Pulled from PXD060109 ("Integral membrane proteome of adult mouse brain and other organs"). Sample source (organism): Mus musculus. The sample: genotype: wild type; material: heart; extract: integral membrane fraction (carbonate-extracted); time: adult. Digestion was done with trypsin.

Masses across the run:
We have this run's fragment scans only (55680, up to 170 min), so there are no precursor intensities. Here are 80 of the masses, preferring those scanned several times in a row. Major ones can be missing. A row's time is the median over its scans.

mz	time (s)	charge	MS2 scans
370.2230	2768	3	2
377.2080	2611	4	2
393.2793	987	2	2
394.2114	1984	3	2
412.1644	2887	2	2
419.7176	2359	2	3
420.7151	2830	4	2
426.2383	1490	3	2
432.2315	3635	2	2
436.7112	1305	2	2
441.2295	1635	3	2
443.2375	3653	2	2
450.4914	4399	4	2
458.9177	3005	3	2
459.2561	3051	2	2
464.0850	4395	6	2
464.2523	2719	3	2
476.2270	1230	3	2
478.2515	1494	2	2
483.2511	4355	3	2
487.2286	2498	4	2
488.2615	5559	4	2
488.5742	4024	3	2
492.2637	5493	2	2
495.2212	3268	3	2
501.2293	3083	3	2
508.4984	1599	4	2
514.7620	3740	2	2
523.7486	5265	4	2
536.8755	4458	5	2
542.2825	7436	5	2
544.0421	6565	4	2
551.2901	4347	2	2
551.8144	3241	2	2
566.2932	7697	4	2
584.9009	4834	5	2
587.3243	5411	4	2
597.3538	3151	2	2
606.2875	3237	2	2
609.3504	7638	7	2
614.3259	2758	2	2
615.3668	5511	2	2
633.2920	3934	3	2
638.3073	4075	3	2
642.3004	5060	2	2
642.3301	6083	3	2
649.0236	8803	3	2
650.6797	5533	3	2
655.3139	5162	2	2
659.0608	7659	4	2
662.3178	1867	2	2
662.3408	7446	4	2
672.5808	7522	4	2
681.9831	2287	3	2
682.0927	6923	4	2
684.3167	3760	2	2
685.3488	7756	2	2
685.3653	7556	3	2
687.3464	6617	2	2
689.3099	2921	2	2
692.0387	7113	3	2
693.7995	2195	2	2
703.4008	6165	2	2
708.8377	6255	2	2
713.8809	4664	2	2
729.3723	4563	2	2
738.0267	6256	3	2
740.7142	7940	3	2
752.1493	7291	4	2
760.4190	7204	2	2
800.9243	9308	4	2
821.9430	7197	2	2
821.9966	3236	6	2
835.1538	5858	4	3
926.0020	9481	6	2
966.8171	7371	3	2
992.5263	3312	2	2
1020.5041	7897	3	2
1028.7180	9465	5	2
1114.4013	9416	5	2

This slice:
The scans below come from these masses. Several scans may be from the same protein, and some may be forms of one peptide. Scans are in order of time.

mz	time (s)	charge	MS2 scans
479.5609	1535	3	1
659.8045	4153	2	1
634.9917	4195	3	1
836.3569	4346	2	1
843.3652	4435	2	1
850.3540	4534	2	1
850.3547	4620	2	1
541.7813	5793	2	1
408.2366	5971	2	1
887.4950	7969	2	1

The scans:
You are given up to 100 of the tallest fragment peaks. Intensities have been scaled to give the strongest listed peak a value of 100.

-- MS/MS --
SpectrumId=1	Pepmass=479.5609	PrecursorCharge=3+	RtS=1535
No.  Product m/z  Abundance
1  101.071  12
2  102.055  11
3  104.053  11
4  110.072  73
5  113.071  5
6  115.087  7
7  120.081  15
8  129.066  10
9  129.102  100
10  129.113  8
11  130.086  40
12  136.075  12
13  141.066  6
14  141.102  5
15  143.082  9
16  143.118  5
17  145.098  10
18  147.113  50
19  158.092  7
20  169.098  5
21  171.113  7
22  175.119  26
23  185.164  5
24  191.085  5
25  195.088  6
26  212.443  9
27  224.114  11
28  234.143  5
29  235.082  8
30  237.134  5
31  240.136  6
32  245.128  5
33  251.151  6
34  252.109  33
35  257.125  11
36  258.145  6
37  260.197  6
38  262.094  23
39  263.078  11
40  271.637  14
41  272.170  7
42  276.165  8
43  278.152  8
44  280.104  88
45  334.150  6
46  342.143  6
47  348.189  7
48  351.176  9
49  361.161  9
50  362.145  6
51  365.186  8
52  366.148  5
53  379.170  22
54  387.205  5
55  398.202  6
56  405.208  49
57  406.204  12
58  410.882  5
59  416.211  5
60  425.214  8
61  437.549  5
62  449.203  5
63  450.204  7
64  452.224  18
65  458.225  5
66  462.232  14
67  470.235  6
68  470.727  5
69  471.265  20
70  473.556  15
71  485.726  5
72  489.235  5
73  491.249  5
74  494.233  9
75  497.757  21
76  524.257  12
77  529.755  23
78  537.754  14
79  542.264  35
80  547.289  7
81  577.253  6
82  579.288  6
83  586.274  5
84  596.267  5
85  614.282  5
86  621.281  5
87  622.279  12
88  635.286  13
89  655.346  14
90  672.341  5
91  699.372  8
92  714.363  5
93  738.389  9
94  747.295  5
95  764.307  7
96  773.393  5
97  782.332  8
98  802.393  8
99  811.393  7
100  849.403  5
Explained peaks: [(147.113, "y1 +K"), (234.143, "y2 +S"), (348.189, "y4 +GG"), (405.208, "y5 +G"), (542.264, "y6 +H"), (271.637, "y6++"), (655.346, "y7 +L"), (802.393, "y8 +M[Oxidation]"), (494.233, "y10++ +GQ"), (529.755, "y11++ +A"), (579.288, "y12++ +V"), (280.104, "b2 +[Formyl]-NH"), (379.170, "b3 +V"), (450.204, "b4 +A"), (635.286, "b6 +GQ"), (782.332, "b7 +M[Oxidation]"), (129.102, "y1-H2O"), (130.086, "y1-NH3"), (387.205, "y5-H2O"), (524.257, "y6-H2O"), (738.389, "y8-CH4SO"), (485.726, "y10-NH3++"), (497.757, "y11-CH4SO++"), (547.289, "y12-CH4SO++"), (262.094, "b2-H2O"), (263.078, "b2-NH3"), (361.161, "b3-H2O"), (362.145, "b3-NH3"), (764.307, "b7-H2O"), (252.109, "a2"), (351.176, "a3"), (458.225, "prec-CH4SO+++"), (473.556, "prec-H2O+++"), (129.066, "AG internal"), (143.118, "VA-CO internal"), (171.113, "VA internal"), (195.088, "HG internal"), (237.134, "HV internal"), (251.151, "LH internal"), (257.125, "AGQ internal"), (101.071, "Imm-Q"), (104.053, "Imm-M"), (110.072, "Imm-H")]
Candidate sequences:
1. [Formyl]-NHVAGQM[Oxidation]LHGGGSK (85%)
2. something else (15%)
Source protein: Carnitine O-acetyltransferase (Crat, P47934)

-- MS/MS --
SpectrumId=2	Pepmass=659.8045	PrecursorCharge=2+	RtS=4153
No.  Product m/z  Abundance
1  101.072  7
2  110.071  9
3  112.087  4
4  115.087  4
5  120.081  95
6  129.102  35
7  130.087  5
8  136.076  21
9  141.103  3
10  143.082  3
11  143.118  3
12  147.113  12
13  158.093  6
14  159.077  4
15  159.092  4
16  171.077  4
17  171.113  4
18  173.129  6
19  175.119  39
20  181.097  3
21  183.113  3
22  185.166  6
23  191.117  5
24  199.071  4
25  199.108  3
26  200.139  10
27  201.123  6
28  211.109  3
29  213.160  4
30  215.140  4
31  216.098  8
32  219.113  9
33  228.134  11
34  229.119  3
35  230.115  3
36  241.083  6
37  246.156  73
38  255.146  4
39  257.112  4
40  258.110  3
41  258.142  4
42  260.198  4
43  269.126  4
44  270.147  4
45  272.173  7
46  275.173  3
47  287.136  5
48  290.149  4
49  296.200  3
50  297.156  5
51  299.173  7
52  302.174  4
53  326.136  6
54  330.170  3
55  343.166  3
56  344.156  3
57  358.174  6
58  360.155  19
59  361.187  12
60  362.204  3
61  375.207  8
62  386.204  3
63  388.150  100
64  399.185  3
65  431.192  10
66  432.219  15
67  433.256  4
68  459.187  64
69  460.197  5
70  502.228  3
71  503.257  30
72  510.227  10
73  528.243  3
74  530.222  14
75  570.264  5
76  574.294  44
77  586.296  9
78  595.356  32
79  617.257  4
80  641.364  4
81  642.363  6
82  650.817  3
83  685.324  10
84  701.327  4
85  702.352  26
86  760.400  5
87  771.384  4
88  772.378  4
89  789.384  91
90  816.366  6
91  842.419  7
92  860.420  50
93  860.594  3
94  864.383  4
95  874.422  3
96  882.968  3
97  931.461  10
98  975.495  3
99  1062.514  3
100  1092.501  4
Explained peaks: [(175.119, "y1 +R"), (246.156, "y2 +A"), (432.219, "y4 +AD"), (503.257, "y5 +A"), (574.294, "y6 +A"), (702.352, "y7 +Q"), (789.384, "y8 +S"), (860.420, "y9 +A"), (931.461, "y10 +A"), (241.083, "b2 +[Gln->pyro-Glu]-QE"), (388.150, "b3 +F"), (459.187, "b4 +A"), (530.222, "b5 +A"), (617.257, "b6 +S"), (158.093, "y1-NH3"), (344.156, "y3-NH3"), (685.324, "y7-NH3"), (360.155, "a3"), (431.192, "a4"), (502.228, "a5"), (115.087, "AA-CO internal"), (143.082, "AA internal"), (159.077, "AS internal"), (191.117, "FA-CO internal"), (216.098, "SQ internal"), (219.113, "FA internal"), (230.115, "AAS internal"), (258.110, "AAD internal"), (269.126, "ASQ-H2O internal"), (287.136, "ASQ internal"), (290.149, "FAA internal"), (358.174, "AASQ internal"), (101.072, "Imm-Q"), (112.087, "Imm-R-NH3"), (120.081, "Imm-F")]
Candidate sequences:
1. [Gln->pyro-Glu]-QEFAASQAAADAR (99%)
Source protein: Mitochondrial import inner membrane translocase subunit TIM16 (Pam16, Q9CQV1)

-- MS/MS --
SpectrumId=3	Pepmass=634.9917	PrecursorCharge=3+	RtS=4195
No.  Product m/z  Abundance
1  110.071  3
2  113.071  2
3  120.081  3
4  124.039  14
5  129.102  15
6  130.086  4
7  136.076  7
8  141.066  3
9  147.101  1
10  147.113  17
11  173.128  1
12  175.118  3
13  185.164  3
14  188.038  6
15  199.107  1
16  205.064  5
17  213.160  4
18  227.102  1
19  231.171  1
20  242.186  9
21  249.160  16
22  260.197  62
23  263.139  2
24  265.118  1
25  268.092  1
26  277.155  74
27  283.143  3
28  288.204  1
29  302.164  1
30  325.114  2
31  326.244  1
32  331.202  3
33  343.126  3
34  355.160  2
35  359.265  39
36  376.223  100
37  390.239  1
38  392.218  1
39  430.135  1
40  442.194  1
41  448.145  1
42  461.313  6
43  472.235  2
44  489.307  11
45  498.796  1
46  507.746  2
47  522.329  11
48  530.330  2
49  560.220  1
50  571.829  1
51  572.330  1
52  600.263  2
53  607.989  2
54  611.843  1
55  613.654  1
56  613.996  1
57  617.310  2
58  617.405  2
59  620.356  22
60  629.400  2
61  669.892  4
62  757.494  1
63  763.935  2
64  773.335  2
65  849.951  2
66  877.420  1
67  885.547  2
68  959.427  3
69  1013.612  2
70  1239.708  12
Explained peaks: [(175.118, "y1 +R"), (288.204, "y2 +L"), (530.330, "y4 +EL"), (629.400, "y5 +V"), (757.494, "y6 +K"), (885.547, "y7 +Q"), (1013.612, "y8 +Q"), (571.829, "y9++ +E"), (1239.708, "y10 +P"), (620.356, "y10++"), (669.892, "y11++ +V"), (763.935, "y13++ +ST"), (849.951, "y15++ +GD"), (205.064, "b2 +GM[Oxidation]"), (498.796, "y8-NH3++"), (611.843, "y10-NH3++"), (141.066, "b2-CH4SO"), (600.263, "b7-CH4SO"), (613.654, "prec-CH4SO+++"), (572.330, "y9++ M+1")]
Candidate sequences:
1. GM[Oxidation]GDSTVPEQQKVELLR (90%)
Source protein: Carnitine O-acetyltransferase (Crat, P47934)

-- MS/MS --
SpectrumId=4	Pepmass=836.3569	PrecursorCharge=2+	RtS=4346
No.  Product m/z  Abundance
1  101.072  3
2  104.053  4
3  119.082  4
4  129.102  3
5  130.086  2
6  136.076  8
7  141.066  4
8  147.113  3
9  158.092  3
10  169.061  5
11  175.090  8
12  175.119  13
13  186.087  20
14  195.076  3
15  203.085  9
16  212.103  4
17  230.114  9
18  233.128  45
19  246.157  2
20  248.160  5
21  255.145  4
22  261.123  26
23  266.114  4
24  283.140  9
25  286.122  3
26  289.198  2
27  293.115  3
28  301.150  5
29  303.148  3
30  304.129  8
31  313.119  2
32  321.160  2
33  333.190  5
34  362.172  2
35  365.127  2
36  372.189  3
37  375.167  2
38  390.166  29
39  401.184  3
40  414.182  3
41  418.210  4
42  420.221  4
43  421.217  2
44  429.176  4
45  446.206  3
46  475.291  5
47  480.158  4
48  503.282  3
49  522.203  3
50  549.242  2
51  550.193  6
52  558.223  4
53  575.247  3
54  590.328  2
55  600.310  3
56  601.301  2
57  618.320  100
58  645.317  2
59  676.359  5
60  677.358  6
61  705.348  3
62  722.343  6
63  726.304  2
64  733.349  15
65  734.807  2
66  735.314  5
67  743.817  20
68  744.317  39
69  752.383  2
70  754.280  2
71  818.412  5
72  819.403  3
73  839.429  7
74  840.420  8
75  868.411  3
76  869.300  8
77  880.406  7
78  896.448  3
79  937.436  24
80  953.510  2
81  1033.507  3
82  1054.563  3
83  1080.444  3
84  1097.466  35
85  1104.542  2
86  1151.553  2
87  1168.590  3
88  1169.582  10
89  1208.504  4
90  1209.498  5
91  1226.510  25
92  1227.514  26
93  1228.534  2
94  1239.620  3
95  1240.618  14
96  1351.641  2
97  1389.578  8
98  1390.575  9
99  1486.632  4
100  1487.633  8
Explained peaks: [(175.119, "y1 +R"), (246.157, "y2 +A"), (333.190, "y3 +S"), (420.221, "y4 +S"), (618.320, "y6 +PT"), (733.349, "y7 +D"), (880.406, "y8 +F"), (937.436, "y9 +G"), (1097.466, "y10 +C[Carbamidomethyl]"), (549.242, "y10++"), (1226.510, "y11 +E"), (1389.578, "y12 +Y"), (1486.632, "y13 +P"), (743.817, "y13++"), (186.087, "b2 +AN"), (283.140, "b3 +P"), (446.206, "b4 +Y"), (575.247, "b5 +E"), (600.310, "y6-H2O"), (601.301, "y6-NH3"), (1080.444, "y10-NH3"), (1208.504, "y11-H2O"), (1209.498, "y11-NH3"), (734.807, "y13-H2O++"), (735.314, "y13-NH3++"), (169.061, "b2-NH3"), (266.114, "b3-NH3"), (429.176, "b4-NH3"), (558.223, "b5-NH3"), (158.092, "a2"), (255.145, "a3"), (418.210, "a4"), (212.103, "NP internal"), (233.128, "PY-CO internal"), (261.123, "PY internal"), (293.115, "YE internal"), (365.127, "C[Carbamidomethyl]GF internal"), (375.167, "NPY internal"), (390.166, "PYE internal"), (480.158, "C[Carbamidomethyl]GFD internal"), (550.193, "PYEC[Carbamidomethyl] internal"), (136.076, "Imm-Y"), (1227.514, "y11 M+1"), (1390.575, "y12 M+1")]
Candidate sequences:
1. ANPYEC[Carbamidomethyl]GFDPTSSAR (99%)
Source protein: NADH-ubiquinone oxidoreductase chain 3 (mt-Nd3, P03899)

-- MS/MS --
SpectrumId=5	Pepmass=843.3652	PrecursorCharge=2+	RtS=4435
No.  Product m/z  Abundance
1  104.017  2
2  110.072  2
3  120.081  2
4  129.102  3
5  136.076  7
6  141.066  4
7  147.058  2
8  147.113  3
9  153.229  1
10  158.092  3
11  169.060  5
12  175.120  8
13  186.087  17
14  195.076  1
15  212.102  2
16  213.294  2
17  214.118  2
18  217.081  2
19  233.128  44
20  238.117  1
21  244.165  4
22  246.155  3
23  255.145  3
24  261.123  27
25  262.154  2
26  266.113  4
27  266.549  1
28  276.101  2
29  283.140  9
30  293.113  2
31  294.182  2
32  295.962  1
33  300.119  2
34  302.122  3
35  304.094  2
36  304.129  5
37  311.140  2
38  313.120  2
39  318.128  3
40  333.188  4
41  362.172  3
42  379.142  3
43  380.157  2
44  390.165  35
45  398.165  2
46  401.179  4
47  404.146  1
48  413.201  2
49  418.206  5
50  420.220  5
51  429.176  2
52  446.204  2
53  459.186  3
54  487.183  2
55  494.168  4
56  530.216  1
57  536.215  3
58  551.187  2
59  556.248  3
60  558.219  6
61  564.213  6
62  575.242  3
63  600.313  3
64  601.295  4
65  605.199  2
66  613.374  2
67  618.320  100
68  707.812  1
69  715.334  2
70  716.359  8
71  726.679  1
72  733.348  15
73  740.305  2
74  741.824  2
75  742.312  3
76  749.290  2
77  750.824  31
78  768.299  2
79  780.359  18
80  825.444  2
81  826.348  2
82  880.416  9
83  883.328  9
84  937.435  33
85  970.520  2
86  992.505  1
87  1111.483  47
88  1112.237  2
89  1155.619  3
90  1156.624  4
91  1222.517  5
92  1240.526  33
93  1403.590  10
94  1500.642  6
Relative to scan 4, this peptide measures about 14.02 Da heavier. Recurring here: that scan's y1, y2, y3, y4, y6, y7, y8 and y9. Moved by the same mass, divided by the ion's charge: that scan's y10 to 1111.483, y10++ to 556.248, y11 to 1240.526, y12 to 1403.590, y13 to 1500.642.
Explained peaks: [(175.120, "y1 +R"), (246.155, "y2 +A"), (333.188, "y3 +S"), (420.220, "y4 +S"), (618.320, "y6 +PT"), (733.348, "y7 +D"), (880.416, "y8 +F"), (937.435, "y9 +G"), (1111.483, "y10 +C[Propionamide]"), (556.248, "y10++"), (1240.526, "y11 +E"), (1403.590, "y12 +Y"), (1500.642, "y13 +P"), (750.824, "y13++"), (186.087, "b2 +AN"), (283.140, "b3 +P"), (446.204, "b4 +Y"), (575.242, "b5 +E"), (749.290, "b6 +C[Propionamide]"), (600.313, "y6-H2O"), (601.295, "y6-NH3"), (715.334, "y7-H2O"), (1222.517, "y11-H2O"), (741.824, "y13-H2O++"), (742.312, "y13-NH3++"), (169.060, "b2-NH3"), (266.113, "b3-NH3"), (429.176, "b4-NH3"), (558.219, "b5-NH3"), (158.092, "a2"), (255.145, "a3"), (418.206, "a4"), (212.102, "NP internal"), (233.128, "PY-CO internal"), (261.123, "PY internal"), (276.101, "EC[Propionamide]-CO internal"), (293.113, "YE internal"), (304.094, "EC[Propionamide] internal"), (379.142, "C[Propionamide]GF internal"), (390.165, "PYE internal"), (494.168, "C[Propionamide]GFD internal"), (564.213, "PYEC[Propionamide] internal"), (768.299, "PYEC[Propionamide]GF internal"), (120.081, "Imm-F"), (136.076, "Imm-Y")]
Candidate sequences:
1. ANPYEC[Propionamide]GFDPTSSAR (90%)
Source protein: NADH-ubiquinone oxidoreductase chain 3 (mt-Nd3, P03899)

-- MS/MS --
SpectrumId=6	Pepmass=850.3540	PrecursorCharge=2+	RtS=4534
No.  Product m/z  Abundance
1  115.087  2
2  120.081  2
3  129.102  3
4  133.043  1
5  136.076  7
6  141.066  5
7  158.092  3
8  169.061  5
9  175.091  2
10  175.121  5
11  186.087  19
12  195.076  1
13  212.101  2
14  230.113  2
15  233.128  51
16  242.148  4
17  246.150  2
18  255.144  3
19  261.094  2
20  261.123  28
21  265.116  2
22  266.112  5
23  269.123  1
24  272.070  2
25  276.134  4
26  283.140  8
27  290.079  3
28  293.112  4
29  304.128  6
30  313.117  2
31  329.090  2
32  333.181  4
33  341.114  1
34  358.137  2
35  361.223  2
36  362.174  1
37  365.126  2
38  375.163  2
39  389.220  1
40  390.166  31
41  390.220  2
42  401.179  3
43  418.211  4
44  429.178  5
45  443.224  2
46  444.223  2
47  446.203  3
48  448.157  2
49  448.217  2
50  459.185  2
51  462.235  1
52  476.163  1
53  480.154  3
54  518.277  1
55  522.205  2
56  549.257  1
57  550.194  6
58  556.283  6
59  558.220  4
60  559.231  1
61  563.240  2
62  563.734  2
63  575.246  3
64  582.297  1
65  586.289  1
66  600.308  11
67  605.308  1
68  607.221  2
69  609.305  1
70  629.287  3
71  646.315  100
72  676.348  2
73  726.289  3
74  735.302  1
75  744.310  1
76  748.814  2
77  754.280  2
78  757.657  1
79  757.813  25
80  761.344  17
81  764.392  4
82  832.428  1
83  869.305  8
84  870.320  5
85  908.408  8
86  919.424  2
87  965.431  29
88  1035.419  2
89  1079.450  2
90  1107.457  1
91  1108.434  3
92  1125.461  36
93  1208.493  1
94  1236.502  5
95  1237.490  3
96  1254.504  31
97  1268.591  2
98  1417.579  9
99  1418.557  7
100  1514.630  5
Compared with scan 4, this peptide measures about 27.99 Da heavier. Recurring here: scan 4's b2, b3, b4, b5 and y1. Shifted by that mass: scan 4's y4 to 448.217, y6 to 646.315, y7 to 761.344, y8 to 908.408, y9 to 965.431.
Explained peaks: [(175.121, "y1 +R"), (448.217, "y4 +S[Formyl]SA"), (549.257, "y5 +T"), (646.315, "y6 +P"), (761.344, "y7 +D"), (908.408, "y8 +F"), (965.431, "y9 +G"), (1125.461, "y10 +C[Carbamidomethyl]"), (563.240, "y10++"), (1254.504, "y11 +E"), (1417.579, "y12 +Y"), (1514.630, "y13 +P"), (757.813, "y13++"), (186.087, "b2 +AN"), (283.140, "b3 +P"), (446.203, "b4 +Y"), (575.246, "b5 +E"), (629.287, "y6-NH3"), (744.310, "y7-NH3"), (1107.457, "y10-H2O"), (1108.434, "y10-NH3"), (1236.502, "y11-H2O"), (1237.490, "y11-NH3"), (748.814, "y13-H2O++"), (169.061, "b2-NH3"), (266.112, "b3-NH3"), (429.178, "b4-NH3"), (558.220, "b5-NH3"), (158.092, "a2"), (255.144, "a3"), (418.211, "a4"), (212.101, "NP internal"), (233.128, "PY-CO internal"), (261.123, "PY internal"), (265.116, "YE-CO internal"), (272.070, "EC[Carbamidomethyl]-H2O internal"), (290.079, "EC[Carbamidomethyl] internal"), (293.112, "YE internal"), (365.126, "C[Carbamidomethyl]GF internal"), (390.166, "PYE internal"), (480.154, "C[Carbamidomethyl]GFD internal"), (550.194, "PYEC[Carbamidomethyl] internal"), (607.221, "PYEC[Carbamidomethyl]G internal"), (120.081, "Imm-F"), (133.043, "Imm-C(cam)"), (136.076, "Imm-Y")]
Candidate sequences:
1. ANPYEC[Carbamidomethyl]GFDPTS[Formyl]SAR (65%)
2. ANPYEC[Carbamidomethyl]GFDPTSS[Formyl]AR (20%)
3. something else (15%)
The fragments leave the site open.
Source protein: NADH-ubiquinone oxidoreductase chain 3 (mt-Nd3, P03899)

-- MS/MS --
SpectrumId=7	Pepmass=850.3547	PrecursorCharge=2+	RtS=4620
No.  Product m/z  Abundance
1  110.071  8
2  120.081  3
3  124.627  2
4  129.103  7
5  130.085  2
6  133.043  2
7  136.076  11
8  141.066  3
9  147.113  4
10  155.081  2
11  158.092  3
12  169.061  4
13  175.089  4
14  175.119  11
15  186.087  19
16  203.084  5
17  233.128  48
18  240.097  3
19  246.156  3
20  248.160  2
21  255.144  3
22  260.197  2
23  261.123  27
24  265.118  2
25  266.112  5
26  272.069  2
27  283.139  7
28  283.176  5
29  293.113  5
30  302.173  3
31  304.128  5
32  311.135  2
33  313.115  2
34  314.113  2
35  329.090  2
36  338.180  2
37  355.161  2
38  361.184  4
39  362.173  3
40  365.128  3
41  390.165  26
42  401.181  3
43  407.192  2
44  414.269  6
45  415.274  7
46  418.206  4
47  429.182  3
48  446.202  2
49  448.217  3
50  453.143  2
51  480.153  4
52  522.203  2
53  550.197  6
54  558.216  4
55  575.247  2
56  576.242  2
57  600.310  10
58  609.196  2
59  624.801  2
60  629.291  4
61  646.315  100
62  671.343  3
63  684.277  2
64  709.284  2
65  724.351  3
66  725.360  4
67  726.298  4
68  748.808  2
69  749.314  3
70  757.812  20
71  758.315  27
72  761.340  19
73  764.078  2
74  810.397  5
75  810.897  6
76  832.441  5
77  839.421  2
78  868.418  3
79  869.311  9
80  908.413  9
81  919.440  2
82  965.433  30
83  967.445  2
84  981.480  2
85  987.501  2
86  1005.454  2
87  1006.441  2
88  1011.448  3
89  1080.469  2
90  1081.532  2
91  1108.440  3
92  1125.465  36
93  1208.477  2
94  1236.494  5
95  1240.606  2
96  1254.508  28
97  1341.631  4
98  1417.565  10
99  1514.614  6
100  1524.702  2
Relative to scan 4, the neutral mass is about 28.00 Da heavier. Recurring here: that scan's b2, b3, b4, b5, y1 and y2. Moved by the same mass: scan 4's y3 to 361.184, y4 to 448.217, y6 to 646.315, y7 to 761.340, y8 to 908.413.
Explained peaks: [(175.119, "y1 +R"), (246.156, "y2 +A"), (361.184, "y3 +S[Formyl]"), (448.217, "y4 +S"), (646.315, "y6 +PT"), (761.340, "y7 +D"), (908.413, "y8 +F"), (965.433, "y9 +G"), (1125.465, "y10 +C[Carbamidomethyl]"), (1254.508, "y11 +E"), (1417.565, "y12 +Y"), (709.284, "y12++"), (1514.614, "y13 +P"), (757.812, "y13++"), (186.087, "b2 +AN"), (283.139, "b3 +P"), (446.202, "b4 +Y"), (575.247, "b5 +E"), (629.291, "y6-NH3"), (1108.440, "y10-NH3"), (1236.494, "y11-H2O"), (748.808, "y13-H2O++"), (169.061, "b2-NH3"), (266.112, "b3-NH3"), (429.182, "b4-NH3"), (558.216, "b5-NH3"), (158.092, "a2"), (255.144, "a3"), (418.206, "a4"), (233.128, "PY-CO internal"), (261.123, "PY internal"), (265.118, "YE-CO internal"), (293.113, "YE internal"), (365.128, "C[Carbamidomethyl]GF internal"), (390.165, "PYE internal"), (453.143, "YEC[Carbamidomethyl] internal"), (480.153, "C[Carbamidomethyl]GFD internal"), (550.197, "PYEC[Carbamidomethyl] internal"), (120.081, "Imm-F"), (133.043, "Imm-C(cam)"), (136.076, "Imm-Y"), (749.314, "y13-H2O++ M+1"), (758.315, "y13++ M+1")]
Candidate sequences:
1. ANPYEC[Carbamidomethyl]GFDPTSS[Formyl]AR (80%)
2. ANPYEC[Carbamidomethyl]GFDPTS[Formyl]SAR (5%)
The fragments leave the site open.
Source protein: NADH-ubiquinone oxidoreductase chain 3 (mt-Nd3, P03899)

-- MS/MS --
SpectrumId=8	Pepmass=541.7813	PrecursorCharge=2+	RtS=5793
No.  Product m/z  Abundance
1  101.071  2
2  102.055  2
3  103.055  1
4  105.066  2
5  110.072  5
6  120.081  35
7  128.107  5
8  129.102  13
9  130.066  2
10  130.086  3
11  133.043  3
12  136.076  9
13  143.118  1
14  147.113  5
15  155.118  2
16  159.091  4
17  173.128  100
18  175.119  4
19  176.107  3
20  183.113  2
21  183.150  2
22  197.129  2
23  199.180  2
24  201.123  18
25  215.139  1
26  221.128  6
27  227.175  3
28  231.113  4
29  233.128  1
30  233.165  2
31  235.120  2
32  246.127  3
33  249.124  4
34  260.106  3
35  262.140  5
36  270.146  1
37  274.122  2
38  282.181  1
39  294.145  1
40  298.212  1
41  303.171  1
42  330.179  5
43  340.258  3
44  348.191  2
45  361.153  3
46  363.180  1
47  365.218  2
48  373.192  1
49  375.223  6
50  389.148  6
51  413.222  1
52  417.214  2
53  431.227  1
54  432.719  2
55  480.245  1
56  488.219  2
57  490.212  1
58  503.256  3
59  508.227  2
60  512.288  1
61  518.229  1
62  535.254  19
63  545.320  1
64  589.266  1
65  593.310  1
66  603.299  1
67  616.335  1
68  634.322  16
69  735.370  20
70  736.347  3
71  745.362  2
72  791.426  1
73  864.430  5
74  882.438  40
Explained peaks: [(147.113, "y1 +K"), (262.140, "y2 +D"), (375.223, "y3 +L"), (535.254, "y4 +C[Carbamidomethyl]"), (634.322, "y5 +V"), (735.370, "y6 +T"), (882.438, "y7 +F"), (201.123, "b2 +SI"), (348.191, "b3 +F"), (129.102, "y1-H2O"), (130.086, "y1-NH3"), (518.229, "y4-NH3"), (864.430, "y7-H2O"), (432.719, "y7-H2O++"), (183.113, "b2-H2O"), (330.179, "b3-H2O"), (431.227, "b4-H2O"), (173.128, "a2"), (221.128, "FT-CO internal"), (231.113, "FT-H2O internal"), (246.127, "C[Carbamidomethyl]L-CO internal"), (249.124, "FT internal"), (260.106, "VC[Carbamidomethyl] internal"), (274.122, "C[Carbamidomethyl]L internal"), (361.153, "TVC[Carbamidomethyl] internal"), (373.192, "VC[Carbamidomethyl]L internal"), (389.148, "C[Carbamidomethyl]LD internal"), (488.219, "VC[Carbamidomethyl]LD internal"), (120.081, "Imm-F"), (133.043, "Imm-C(cam)")]
Candidate sequences:
1. SIFTVC[Carbamidomethyl]LDK (99%)
Source protein: Carnitine O-acetyltransferase (Crat, P47934)

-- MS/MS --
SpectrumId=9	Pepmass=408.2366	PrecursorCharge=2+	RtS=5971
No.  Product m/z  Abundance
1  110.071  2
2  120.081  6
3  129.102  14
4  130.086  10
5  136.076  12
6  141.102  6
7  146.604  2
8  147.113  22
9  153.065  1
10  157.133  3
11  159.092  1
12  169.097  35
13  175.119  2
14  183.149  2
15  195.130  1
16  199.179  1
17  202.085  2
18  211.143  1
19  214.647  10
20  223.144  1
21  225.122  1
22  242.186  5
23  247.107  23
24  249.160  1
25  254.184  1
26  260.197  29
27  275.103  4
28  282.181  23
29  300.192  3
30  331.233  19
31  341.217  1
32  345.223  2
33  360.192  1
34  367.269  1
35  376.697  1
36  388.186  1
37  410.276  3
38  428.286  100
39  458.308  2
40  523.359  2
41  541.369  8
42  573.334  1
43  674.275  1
Explained peaks: [(147.113, "y1 +K"), (260.197, "y2 +L"), (331.233, "y3 +A"), (428.286, "y4 +P"), (214.647, "y4++"), (541.369, "y5 +L"), (275.103, "b2 +[Gln->pyro-Glu]-QY"), (388.186, "b3 +L"), (129.102, "y1-H2O"), (130.086, "y1-NH3"), (242.186, "y2-H2O"), (410.276, "y4-H2O"), (247.107, "a2"), (360.192, "a3"), (141.102, "PA-CO internal"), (169.097, "PA internal"), (183.149, "LP-CO internal"), (211.143, "LP internal"), (282.181, "LPA internal"), (136.076, "Imm-Y")]
Candidate sequences:
1. [Gln->pyro-Glu]-QYLPALK (99%)
Source protein: Fibrinogen alpha chain (Fga, E9PV24)

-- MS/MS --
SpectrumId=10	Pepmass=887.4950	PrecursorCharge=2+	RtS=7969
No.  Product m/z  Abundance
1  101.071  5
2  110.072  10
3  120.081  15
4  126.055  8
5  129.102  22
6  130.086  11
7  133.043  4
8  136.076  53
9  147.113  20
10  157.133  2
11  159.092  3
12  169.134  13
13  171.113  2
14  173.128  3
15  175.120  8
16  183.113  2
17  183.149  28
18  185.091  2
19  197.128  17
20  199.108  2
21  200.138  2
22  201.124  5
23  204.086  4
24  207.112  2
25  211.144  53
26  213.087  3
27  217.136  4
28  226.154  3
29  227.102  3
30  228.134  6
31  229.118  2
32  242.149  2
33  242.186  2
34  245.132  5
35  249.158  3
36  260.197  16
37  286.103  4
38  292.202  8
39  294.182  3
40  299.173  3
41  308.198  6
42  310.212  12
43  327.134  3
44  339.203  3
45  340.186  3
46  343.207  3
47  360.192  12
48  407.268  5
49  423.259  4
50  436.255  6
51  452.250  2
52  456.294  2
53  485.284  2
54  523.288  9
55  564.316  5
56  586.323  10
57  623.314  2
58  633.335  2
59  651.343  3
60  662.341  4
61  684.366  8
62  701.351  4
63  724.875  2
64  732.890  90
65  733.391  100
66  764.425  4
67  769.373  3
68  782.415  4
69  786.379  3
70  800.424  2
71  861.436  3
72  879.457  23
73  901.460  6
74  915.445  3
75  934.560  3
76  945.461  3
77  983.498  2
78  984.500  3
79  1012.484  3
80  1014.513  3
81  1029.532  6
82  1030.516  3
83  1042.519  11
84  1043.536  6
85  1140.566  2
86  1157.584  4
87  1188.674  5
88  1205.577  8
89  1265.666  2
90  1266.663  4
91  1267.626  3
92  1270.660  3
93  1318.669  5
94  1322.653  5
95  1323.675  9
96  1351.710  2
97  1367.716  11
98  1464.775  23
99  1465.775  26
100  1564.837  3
Explained peaks: [(147.113, "y1 +K"), (260.197, "y2 +L"), (423.259, "y3 +Y"), (586.323, "y4 +Y"), (701.351, "y5 +D"), (901.460, "y7 +SL"), (1029.532, "y8 +Q"), (1157.584, "y9 +Q"), (1270.660, "y10 +L"), (1367.716, "y11 +P"), (684.366, "y11++"), (1464.775, "y12 +P"), (732.890, "y12++"), (782.415, "y13++ +V"), (211.144, "b2 +LP"), (310.212, "b3 +V"), (407.268, "b4 +P"), (1188.674, "b11"), (1351.710, "b12 +Y"), (129.102, "y1-H2O"), (130.086, "y1-NH3"), (242.186, "y2-H2O"), (1012.484, "y8-NH3"), (1140.566, "y9-NH3"), (292.202, "b3-H2O"), (183.149, "a2"), (169.134, "PV-CO internal"), (173.128, "SL-CO internal"), (183.113, "SL-H2O internal"), (197.128, "PV internal"), (201.124, "SL internal"), (229.118, "LD internal"), (242.149, "LQ internal"), (294.182, "PVP internal"), (308.198, "PPL internal"), (327.134, "YY internal"), (339.203, "PLQ internal"), (436.255, "PPLQ internal"), (564.316, "PPLQQ internal"), (651.343, "PPLQQS internal"), (101.071, "Imm-Q"), (136.076, "Imm-Y"), (733.391, "y12++ M+1"), (1465.775, "y12 M+1")]
Candidate sequences:
1. LPVPPLQQSLDYYLK (99%)
Source protein: Carnitine O-acetyltransferase (Crat, P47934)

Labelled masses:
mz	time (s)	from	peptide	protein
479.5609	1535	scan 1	[Formyl]-NHVAGQM[Oxidation]LHGGGSK	Crat
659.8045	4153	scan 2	[Gln->pyro-Glu]-QEFAASQAAADAR	Pam16
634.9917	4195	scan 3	GM[Oxidation]GDSTVPEQQKVELLR	Crat
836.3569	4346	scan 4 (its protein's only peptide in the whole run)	ANPYEC[Carbamidomethyl]GFDPTSSAR	mt-Nd3 (rests on one peptide)
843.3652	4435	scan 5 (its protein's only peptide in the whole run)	ANPYEC[Propionamide]GFDPTSSAR	mt-Nd3 (rests on one peptide)
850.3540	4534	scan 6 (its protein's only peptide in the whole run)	ANPYEC[Carbamidomethyl]GFDPTS[Formyl]SAR (site uncertain)	mt-Nd3 (rests on one peptide)
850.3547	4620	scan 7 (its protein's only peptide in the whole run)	ANPYEC[Carbamidomethyl]GFDPTSS[Formyl]AR (site uncertain)	mt-Nd3 (rests on one peptide)
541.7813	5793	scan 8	SIFTVC[Carbamidomethyl]LDK	Crat
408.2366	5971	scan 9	[Gln->pyro-Glu]-QYLPALK	Fga
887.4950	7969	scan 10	LPVPPLQQSLDYYLK	Crat

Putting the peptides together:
- Scans 1, 3, 8 and 10: 4 peptides of Carnitine O-acetyltransferase (Crat, P47934). These scans cover residues 38-52, 282-290, 302-315 and 481-497 of its 626 residues.